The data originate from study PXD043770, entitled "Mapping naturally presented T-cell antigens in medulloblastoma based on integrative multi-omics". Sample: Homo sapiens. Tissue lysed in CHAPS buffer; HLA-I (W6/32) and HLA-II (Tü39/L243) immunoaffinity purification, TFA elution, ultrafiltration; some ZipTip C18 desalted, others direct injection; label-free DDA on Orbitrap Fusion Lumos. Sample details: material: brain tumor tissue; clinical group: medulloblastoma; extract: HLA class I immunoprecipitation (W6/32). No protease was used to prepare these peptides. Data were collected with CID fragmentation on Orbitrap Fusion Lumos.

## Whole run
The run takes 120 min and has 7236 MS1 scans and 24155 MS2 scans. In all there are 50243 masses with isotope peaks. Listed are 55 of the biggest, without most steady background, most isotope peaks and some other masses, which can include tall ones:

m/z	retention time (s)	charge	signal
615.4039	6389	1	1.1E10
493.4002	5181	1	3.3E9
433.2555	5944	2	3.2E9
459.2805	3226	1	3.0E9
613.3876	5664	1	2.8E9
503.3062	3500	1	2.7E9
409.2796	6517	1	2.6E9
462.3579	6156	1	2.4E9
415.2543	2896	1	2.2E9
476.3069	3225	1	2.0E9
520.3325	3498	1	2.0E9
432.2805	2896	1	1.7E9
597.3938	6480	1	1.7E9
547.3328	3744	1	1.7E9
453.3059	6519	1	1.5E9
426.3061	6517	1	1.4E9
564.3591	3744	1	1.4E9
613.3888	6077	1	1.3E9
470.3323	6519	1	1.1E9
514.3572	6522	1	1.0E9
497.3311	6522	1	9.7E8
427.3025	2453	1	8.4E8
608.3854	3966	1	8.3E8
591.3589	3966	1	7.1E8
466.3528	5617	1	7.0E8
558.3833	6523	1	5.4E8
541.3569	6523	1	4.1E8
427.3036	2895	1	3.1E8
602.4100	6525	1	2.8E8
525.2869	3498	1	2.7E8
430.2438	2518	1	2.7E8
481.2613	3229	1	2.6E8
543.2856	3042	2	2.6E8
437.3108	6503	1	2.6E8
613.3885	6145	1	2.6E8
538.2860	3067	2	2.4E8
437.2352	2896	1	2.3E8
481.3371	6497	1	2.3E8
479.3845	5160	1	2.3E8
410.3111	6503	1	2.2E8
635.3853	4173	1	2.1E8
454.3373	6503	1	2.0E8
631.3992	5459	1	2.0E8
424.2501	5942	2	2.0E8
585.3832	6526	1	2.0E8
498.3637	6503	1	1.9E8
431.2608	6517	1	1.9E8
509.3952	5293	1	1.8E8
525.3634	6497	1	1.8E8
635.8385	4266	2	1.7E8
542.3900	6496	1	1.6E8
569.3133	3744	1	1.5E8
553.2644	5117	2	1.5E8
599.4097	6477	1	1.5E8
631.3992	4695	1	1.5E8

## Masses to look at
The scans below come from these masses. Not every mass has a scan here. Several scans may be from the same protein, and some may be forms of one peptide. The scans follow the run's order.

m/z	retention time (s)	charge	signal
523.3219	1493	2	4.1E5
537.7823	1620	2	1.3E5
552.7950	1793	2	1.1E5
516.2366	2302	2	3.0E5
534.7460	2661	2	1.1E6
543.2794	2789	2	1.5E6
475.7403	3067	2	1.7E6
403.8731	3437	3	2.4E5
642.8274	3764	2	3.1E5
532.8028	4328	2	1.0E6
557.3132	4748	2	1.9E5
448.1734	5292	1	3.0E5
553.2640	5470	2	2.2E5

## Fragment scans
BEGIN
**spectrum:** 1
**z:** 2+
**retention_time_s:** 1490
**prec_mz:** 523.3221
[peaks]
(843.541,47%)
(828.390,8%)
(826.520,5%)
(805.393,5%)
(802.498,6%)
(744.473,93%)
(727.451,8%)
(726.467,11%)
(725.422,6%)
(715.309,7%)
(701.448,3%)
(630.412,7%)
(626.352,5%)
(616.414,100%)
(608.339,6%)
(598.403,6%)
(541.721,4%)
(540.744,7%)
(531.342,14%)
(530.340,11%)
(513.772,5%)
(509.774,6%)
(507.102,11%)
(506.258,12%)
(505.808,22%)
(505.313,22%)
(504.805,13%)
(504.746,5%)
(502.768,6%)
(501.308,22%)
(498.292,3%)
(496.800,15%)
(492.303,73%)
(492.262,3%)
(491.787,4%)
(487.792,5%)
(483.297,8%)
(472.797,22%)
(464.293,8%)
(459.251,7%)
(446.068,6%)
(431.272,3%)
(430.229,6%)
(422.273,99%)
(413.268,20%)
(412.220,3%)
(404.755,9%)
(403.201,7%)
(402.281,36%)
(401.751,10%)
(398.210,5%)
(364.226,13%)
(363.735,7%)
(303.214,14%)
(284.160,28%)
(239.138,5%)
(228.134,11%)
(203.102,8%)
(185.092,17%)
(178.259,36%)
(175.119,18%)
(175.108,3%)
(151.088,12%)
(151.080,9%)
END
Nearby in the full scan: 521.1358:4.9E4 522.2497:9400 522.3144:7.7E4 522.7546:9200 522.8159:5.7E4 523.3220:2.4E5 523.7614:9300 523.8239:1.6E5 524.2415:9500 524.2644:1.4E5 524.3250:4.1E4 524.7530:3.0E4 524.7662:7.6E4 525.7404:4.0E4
Peak identities: 175.119 [y1 +R] | 303.214 [y2 +K] | 402.281 [y3 +V] | 616.414 [y5 +TI] | 744.473 [y6 +Q] | 843.541 [y7 +V] | 422.273 [y7++] | 472.797 [y8++ +T] | 203.102 [b2 +TT] | 430.229 [b4 +VQ] | 598.403 [y5-H2O] | 726.467 [y6-H2O] | 727.451 [y6-NH3] | 363.735 [y6-H2O++] | 364.226 [y6-NH3++] | 826.520 [y7-NH3] | 413.268 [y7-H2O++] | 185.092 [b2-H2O] | 284.160 [b3-H2O] | 412.220 [b4-H2O] | 626.352 [b6-H2O] | 725.422 [b7-H2O] | 175.108 [a2] | 228.134 [internal VQ]
Best hit: TTVQTIVKR
Certainty: confident, 99%
Also possible: nothing close
Source protein: Kinesin-like protein KIF1C (KIF1C, O43896)

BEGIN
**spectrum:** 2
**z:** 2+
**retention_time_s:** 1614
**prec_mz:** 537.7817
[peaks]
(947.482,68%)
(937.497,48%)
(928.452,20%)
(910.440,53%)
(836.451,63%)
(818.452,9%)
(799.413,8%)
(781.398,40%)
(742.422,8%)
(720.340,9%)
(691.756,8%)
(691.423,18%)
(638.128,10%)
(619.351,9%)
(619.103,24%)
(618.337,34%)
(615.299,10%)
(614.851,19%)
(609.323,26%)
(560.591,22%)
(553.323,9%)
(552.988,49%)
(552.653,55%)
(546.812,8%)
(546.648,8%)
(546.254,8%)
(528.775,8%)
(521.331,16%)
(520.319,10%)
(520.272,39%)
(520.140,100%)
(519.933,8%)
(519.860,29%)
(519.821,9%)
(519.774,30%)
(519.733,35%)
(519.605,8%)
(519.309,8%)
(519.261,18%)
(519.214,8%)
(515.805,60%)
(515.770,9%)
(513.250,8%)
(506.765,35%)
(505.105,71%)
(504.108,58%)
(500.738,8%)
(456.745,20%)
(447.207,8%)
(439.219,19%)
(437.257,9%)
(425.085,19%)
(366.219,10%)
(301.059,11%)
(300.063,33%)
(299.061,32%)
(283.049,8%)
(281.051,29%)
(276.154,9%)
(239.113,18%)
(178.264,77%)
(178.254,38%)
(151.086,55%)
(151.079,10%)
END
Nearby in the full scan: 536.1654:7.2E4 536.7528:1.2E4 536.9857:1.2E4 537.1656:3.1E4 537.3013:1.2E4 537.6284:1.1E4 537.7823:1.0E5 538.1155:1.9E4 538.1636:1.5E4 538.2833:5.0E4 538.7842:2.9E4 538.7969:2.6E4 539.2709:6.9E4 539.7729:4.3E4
Peak identities: 276.154 [y2 +EK] | 439.219 [y3 +Y] | 609.323 [y5 +GL] | 836.451 [y7 +NI] | 937.497 [y8 +T] | 239.113 [b2 +HT] | 799.413 [b7] | 928.452 [b8 +E] | 618.337 [b6-H2O] | 781.398 [b7-H2O] | 910.440 [b8-H2O] | 528.775 [prec-H2O++]
Best hit: HTNIGLYEK
Certainty: confident, 99%
Also possible: nothing close
Source protein: Atos homolog protein A (ATOSA, Q32MH5)

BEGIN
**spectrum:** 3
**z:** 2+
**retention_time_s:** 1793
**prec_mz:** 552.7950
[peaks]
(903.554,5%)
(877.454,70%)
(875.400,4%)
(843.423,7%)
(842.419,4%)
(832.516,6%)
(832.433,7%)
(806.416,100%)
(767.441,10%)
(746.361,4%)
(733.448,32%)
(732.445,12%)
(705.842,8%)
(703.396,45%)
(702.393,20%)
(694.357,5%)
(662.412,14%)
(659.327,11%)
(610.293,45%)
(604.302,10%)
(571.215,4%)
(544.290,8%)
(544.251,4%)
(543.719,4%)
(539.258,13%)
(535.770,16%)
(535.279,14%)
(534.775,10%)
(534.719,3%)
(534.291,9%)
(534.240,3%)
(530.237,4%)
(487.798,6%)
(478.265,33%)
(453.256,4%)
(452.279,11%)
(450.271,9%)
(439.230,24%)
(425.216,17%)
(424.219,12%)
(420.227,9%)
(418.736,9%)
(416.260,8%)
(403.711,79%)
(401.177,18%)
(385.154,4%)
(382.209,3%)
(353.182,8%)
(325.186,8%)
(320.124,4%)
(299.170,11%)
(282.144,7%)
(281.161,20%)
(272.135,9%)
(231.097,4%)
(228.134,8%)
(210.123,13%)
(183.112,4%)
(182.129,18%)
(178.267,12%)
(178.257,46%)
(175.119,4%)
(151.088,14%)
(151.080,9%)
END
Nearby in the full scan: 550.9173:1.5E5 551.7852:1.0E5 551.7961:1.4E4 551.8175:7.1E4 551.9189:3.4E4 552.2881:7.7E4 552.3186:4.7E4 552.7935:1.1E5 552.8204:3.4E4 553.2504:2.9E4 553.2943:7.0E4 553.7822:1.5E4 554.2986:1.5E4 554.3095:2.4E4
Peak identities: 175.119 [y1 +R] | 425.216 [y3 +SY] | 539.258 [y4 +N] | 610.293 [y5 +A] | 806.416 [y7 +PV] | 403.711 [y7++] | 877.454 [y8 +A] | 439.230 [y8++] | 228.134 [b2 +QV] | 299.170 [b3 +A] | 210.123 [b2-H2O] | 281.161 [b3-H2O] | 282.144 [b3-NH3] | 478.265 [b5-NH3] | 382.209 [internal PVAN]
Best hit: QVAPVANSYR
Certainty: confident, 99%
Also possible: nothing close
Source protein: Protein C-ets-2 (ETS2, P15036)

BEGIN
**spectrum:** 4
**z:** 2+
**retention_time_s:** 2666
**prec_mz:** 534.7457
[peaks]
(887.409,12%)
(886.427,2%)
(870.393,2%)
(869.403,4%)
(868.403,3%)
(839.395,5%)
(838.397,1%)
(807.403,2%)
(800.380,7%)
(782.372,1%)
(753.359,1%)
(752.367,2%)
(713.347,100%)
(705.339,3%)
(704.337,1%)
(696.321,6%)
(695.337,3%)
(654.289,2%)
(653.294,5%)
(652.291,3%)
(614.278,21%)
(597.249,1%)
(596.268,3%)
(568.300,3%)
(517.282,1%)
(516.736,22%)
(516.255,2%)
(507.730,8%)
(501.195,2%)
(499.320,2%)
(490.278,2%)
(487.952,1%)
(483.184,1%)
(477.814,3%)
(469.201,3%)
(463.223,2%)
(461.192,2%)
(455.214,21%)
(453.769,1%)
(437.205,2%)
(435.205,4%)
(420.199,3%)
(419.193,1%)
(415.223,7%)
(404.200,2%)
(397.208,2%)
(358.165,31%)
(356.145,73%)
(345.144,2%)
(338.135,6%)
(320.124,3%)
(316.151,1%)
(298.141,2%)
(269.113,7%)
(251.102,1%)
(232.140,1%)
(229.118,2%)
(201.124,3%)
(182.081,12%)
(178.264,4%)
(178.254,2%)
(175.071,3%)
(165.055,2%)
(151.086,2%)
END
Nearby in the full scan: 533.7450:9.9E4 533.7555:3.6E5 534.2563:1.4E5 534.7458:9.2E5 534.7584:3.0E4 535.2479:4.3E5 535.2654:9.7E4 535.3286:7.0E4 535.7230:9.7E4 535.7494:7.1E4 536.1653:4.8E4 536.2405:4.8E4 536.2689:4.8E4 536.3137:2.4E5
Peak identities: 182.081 [y1 +Y] | 269.113 [y2 +S] | 356.145 [y3 +S] | 455.214 [y4 +V] | 568.300 [y5 +I] | 501.195 [b4] | 614.278 [b5 +I] | 713.347 [b6 +V] | 800.380 [b7 +S] | 887.409 [b8 +S] | 251.102 [y2-H2O] | 338.135 [y3-H2O] | 437.205 [y4-H2O] | 483.184 [b4-H2O] | 596.268 [b5-H2O] | 597.249 [b5-NH3] | 695.337 [b6-H2O] | 696.321 [b6-NH3] | 782.372 [b7-H2O] | 869.403 [b8-H2O] | 345.144 [a3] | 175.071 [internal SS]
Best hit: EENQIVSSY
Certainty: confident, 99%
Also possible: nothing close
Source protein: Caspase recruitment domain-containing protein 8 (CARD8, Q9Y2G2)

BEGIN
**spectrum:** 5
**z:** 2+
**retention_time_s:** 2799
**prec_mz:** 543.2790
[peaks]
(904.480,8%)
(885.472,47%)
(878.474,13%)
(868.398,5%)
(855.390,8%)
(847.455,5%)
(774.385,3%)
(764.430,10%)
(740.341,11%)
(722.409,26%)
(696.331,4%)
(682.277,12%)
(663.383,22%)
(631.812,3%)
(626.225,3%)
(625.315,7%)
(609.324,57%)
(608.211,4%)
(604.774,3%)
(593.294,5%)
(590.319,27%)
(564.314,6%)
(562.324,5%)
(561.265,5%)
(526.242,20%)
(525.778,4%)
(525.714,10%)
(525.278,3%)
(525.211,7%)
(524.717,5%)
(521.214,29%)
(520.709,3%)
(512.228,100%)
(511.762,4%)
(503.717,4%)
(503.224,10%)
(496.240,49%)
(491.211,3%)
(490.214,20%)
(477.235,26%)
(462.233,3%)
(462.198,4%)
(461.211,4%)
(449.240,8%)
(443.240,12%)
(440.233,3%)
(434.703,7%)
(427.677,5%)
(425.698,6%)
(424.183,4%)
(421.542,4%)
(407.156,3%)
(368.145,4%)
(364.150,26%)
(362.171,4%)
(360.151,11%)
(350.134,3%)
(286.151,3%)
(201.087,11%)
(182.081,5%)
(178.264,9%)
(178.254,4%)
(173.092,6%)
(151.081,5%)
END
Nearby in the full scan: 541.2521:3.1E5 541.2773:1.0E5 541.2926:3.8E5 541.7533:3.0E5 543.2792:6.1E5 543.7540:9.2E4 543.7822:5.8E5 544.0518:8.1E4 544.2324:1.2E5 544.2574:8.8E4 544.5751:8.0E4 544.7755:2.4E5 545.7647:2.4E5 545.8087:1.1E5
Peak identities: 182.081 [y1 +Y] | 368.145 [y3 +EG] | 496.240 [y4 +K] | 609.324 [y5 +I] | 722.409 [y6 +L] | 885.472 [y7 +Y] | 443.240 [y7++] | 201.087 [b2 +AE] | 364.150 [b3 +Y] | 477.235 [b4 +L] | 590.319 [b5 +I] | 847.455 [b7 +KE] | 904.480 [b8 +G] | 350.134 [y3-H2O] | 173.092 [a2] | 449.240 [a4] | 562.324 [a5]
Best hit: AEYLIKEGY
Certainty: confident, 99%
Also possible: nothing close
Source protein: Prolyl endopeptidase (PREP, P48147)
Likely interfering peptide: FAQDVGRM(ox)F [z=2] - 462.198 [b4] | 526.242 [y4] | 561.265 [b5] | 625.315 [y5] | 740.341 [y6] | 774.385 [b7] | 868.398 [y7]

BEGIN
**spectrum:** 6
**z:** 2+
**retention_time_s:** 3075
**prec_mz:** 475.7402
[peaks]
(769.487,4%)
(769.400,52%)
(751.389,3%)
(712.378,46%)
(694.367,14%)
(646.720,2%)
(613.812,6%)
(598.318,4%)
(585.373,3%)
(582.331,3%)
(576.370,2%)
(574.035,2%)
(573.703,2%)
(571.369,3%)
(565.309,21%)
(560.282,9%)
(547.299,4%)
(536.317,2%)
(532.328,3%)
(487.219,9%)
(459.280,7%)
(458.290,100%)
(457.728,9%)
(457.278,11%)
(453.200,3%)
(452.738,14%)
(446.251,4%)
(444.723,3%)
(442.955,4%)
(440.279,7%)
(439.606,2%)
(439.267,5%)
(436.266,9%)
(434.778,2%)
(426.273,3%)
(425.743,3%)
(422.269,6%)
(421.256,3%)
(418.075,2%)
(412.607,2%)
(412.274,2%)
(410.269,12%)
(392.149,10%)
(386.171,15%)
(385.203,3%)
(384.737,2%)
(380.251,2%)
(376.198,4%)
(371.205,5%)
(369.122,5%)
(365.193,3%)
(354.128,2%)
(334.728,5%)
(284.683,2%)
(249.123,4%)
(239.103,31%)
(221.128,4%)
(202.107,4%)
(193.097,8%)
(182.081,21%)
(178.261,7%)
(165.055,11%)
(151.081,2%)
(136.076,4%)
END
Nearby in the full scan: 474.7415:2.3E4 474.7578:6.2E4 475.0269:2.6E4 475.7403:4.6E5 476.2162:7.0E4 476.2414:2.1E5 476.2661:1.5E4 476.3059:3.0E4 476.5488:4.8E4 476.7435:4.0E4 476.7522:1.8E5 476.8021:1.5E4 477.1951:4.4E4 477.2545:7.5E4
Peak identities: 182.081 [y1 +Y] | 239.103 [y2 +G] | 386.171 [y3 +F] | 487.219 [y4 +T] | 365.193 [b4] | 565.309 [b6 +VT] | 712.378 [b7 +F] | 769.400 [b8 +G] | 385.203 [b8++] | 446.251 [b5-H2O] | 547.299 [b6-H2O] | 694.367 [b7-H2O] | 751.389 [b8-H2O] | 376.198 [b8-H2O++] | 221.128 [internal TF-CO] | 249.123 [internal TF] | 136.076 [imm Y]
Best hit: GLHGVTFGY
Certainty: confident, 99%
Also possible: nothing close
Source protein: ATP-binding cassette sub-family F member 1 (ABCF1, Q8NE71)

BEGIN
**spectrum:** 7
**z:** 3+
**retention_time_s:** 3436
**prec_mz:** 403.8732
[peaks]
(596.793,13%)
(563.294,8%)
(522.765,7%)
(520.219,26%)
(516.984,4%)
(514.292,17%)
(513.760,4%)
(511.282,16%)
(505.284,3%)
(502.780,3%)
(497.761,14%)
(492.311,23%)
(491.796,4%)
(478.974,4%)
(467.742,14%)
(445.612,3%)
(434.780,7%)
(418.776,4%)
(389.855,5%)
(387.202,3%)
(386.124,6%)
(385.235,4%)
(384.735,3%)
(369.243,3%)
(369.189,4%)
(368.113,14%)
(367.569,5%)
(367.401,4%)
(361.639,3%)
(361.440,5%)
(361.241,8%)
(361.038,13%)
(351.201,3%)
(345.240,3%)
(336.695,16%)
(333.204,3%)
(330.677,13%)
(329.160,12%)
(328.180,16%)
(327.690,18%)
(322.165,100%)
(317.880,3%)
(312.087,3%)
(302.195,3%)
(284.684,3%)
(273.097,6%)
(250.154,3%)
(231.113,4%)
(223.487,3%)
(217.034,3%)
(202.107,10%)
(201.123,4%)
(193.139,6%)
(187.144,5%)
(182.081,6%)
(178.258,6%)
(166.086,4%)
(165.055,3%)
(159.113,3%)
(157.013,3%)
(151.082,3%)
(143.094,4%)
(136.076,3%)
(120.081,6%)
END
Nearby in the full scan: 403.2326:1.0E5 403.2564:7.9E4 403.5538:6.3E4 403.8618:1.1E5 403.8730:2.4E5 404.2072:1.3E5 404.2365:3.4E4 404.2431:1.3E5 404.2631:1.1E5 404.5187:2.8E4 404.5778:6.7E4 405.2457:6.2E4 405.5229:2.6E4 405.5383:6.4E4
Peak identities: 166.086 [y1 +F] | 336.695 [y5++] | 467.742 [y7++ +FD] | 522.765 [b8++] | 328.180 [y5-NH3++] | 520.219 [b4-H2O] | 513.760 [b8-H2O++] | 120.081 [imm F]
Best hit: QFFDQHLKF
Certainty: fairly confident, 90%
Also possible: nothing close
Source protein: Alpha-1,3-mannosyl-glycoprotein 2-beta-N-acetylglucosaminyltransferase (MGAT1, P26572)

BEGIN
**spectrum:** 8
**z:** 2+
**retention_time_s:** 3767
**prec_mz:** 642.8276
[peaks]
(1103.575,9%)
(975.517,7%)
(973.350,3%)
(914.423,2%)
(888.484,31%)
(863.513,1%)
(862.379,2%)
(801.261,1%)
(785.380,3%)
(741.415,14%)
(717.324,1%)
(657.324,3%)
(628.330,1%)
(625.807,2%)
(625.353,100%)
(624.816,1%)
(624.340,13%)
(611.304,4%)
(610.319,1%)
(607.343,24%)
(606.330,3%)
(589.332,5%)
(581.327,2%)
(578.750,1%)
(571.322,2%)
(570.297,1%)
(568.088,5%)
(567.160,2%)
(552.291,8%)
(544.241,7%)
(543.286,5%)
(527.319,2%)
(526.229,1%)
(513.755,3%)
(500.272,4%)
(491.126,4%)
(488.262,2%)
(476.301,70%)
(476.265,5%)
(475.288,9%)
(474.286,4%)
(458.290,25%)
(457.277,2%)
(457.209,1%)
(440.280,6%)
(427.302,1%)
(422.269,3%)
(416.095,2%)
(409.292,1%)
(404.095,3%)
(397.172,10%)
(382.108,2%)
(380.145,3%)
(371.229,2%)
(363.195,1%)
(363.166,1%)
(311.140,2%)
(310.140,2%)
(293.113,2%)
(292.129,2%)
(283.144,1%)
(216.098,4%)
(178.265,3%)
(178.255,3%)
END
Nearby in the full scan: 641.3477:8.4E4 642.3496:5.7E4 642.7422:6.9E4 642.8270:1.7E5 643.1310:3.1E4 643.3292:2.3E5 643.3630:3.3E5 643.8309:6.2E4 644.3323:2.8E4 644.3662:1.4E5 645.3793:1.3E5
Peak identities: 310.140 [y2 +QY] | 397.172 [y3 +S] | 544.241 [y4 +F] | 657.324 [y5 +L] | 785.380 [y6 +Q] | 914.423 [y7 +E] | 371.229 [b3 +KEL] | 500.272 [b4 +E] | 628.330 [b5 +Q] | 741.415 [b6 +L] | 888.484 [b7 +F] | 975.517 [b8 +S] | 488.262 [b8++] | 1103.575 [b9 +Q] | 552.291 [b9++] | 292.129 [y2-H2O] | 293.113 [y2-NH3] | 380.145 [y3-NH3] | 526.229 [y4-H2O] | 610.319 [b5-H2O] | 611.304 [b5-NH3] | 543.286 [b9-H2O++] | 363.166 [internal FSQ]
Best hit: KELEQLFSQY
Certainty: confident, 99%
Also possible: nothing close
Source protein: ELAV-like protein 4 (ELAVL4, P26378) (or a close relative)

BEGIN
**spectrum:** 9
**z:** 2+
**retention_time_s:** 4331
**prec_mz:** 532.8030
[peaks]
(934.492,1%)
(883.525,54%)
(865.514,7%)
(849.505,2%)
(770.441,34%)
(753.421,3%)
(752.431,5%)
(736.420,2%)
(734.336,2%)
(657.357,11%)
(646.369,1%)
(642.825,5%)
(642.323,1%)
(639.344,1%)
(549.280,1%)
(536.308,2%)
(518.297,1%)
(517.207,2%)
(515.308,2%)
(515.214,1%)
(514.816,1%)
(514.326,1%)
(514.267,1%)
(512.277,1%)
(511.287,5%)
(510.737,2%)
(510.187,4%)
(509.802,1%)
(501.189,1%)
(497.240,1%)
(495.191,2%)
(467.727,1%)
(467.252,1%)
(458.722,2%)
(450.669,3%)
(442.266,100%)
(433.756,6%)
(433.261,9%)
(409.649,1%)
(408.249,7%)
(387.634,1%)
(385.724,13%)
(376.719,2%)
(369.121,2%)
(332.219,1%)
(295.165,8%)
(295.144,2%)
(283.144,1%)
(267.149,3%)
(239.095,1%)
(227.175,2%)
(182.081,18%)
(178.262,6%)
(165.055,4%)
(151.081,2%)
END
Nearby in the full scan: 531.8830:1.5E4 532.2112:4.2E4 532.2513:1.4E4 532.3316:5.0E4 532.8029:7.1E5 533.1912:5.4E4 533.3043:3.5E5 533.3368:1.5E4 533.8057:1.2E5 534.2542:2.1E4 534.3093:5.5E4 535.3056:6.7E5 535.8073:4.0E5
Peak identities: 182.081 [y1 +Y] | 295.165 [y2 +L] | 408.249 [y3 +L] | 536.308 [y4 +Q] | 657.357 [b6] | 770.441 [b7 +L] | 883.525 [b8 +L] | 518.297 [y4-H2O] | 511.287 [b5-H2O] | 512.277 [b5-NH3] | 639.344 [b6-H2O] | 752.431 [b7-H2O] | 753.421 [b7-NH3] | 865.514 [b8-H2O] | 227.175 [internal LL]
Best hit: QLTSVQLLY
Certainty: confident, 99%
Also possible: nothing close
Source protein: Intermembrane lipid transfer protein VPS13A (VPS13A, Q96RL7)

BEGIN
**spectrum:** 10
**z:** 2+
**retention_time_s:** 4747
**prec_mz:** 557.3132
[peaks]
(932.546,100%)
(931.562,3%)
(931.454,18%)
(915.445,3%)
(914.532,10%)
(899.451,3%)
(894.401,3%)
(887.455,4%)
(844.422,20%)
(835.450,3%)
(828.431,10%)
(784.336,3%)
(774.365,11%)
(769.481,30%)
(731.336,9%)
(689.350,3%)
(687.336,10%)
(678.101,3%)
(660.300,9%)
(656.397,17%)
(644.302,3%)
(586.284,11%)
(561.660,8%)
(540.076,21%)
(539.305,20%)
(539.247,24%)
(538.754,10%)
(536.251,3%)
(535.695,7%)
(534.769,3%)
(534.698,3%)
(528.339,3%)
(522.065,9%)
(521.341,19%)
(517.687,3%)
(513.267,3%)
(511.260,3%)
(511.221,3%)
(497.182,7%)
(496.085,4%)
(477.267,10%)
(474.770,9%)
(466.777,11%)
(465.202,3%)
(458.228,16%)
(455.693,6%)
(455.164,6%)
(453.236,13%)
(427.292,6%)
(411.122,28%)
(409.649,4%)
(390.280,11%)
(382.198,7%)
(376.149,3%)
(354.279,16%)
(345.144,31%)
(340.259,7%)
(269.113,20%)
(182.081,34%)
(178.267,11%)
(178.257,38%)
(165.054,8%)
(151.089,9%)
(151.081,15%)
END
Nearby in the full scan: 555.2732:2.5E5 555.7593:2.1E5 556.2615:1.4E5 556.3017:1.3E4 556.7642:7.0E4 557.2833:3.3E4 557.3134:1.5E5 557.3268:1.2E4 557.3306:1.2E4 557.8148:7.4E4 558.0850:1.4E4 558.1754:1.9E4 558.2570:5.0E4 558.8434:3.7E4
Peak identities: 182.081 [y1 +Y] | 345.144 [y2 +Y] | 458.228 [y3 +L] | 586.284 [y4 +Q] | 687.336 [y5 +T] | 774.365 [y6 +S] | 887.455 [y7 +L] | 340.259 [b3 +LLL] | 427.292 [b4 +S] | 528.339 [b5 +T] | 656.397 [b6 +Q] | 769.481 [b7 +L] | 932.546 [b8 +Y] | 914.532 [b8-H2O]
Best hit: LLLSTQLYY
Certainty: confident, 99%
Also possible: nothing close
Source protein: SID1 transmembrane family member 2 (SIDT2, Q8NBJ9)

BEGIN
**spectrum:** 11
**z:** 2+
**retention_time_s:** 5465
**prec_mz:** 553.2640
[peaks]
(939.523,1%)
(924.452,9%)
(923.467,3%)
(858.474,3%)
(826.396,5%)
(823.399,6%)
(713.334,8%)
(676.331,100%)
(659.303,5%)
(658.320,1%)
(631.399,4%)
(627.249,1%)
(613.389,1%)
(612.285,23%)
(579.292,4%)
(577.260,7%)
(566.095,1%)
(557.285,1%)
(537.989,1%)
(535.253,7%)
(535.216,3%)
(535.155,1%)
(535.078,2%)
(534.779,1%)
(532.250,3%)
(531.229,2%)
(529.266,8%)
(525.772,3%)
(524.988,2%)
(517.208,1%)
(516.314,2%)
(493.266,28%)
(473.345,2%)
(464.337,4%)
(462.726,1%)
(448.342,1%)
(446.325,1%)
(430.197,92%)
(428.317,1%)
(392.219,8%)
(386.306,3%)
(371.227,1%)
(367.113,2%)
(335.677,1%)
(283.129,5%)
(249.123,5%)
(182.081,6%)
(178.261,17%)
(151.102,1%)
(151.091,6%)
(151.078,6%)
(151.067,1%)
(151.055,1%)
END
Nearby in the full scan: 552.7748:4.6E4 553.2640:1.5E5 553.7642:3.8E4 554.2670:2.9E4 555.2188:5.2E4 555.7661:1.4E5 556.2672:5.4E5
Peak identities: 182.081 [y1 +Y] | 283.129 [y2 +T] | 430.197 [y3 +F] | 529.266 [y4 +V] | 577.260 [b5] | 676.331 [b6 +V] | 823.399 [b7 +F] | 924.452 [b8 +T] | 826.396 [y7-H2O] | 658.320 [b6-H2O] | 659.303 [b6-NH3] | 249.123 [internal FT]
Best hit: NFSDLVFTY
Certainty: confident, 99%
Also possible: nothing close
Source protein: Transcription factor SOX-11 (SOX11, P35716)

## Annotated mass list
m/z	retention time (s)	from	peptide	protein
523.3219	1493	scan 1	TTVQTIVKR	KIF1C
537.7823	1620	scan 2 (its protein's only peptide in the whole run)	HTNIGLYEK	ATOSA (rests on one peptide)
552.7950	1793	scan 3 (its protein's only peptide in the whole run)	QVAPVANSYR	ETS2 (rests on one peptide)
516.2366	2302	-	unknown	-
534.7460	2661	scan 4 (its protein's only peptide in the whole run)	EENQIVSSY	CARD8 (rests on one peptide)
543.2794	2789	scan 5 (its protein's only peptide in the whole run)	AEYLIKEGY	PREP (rests on one peptide)
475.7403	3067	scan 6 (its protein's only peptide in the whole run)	GLHGVTFGY	ABCF1 (rests on one peptide)
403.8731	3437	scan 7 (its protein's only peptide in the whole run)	QFFDQHLKF	MGAT1 (rests on one peptide)
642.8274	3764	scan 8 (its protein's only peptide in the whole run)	KELEQLFSQY	ELAVL4 (or a close relative) (rests on one peptide)
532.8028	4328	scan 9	QLTSVQLLY	VPS13A
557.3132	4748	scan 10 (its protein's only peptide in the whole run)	LLLSTQLYY	SIDT2 (rests on one peptide)
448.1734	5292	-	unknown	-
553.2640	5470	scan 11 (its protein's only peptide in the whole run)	NFSDLVFTY	SOX11 (rests on one peptide)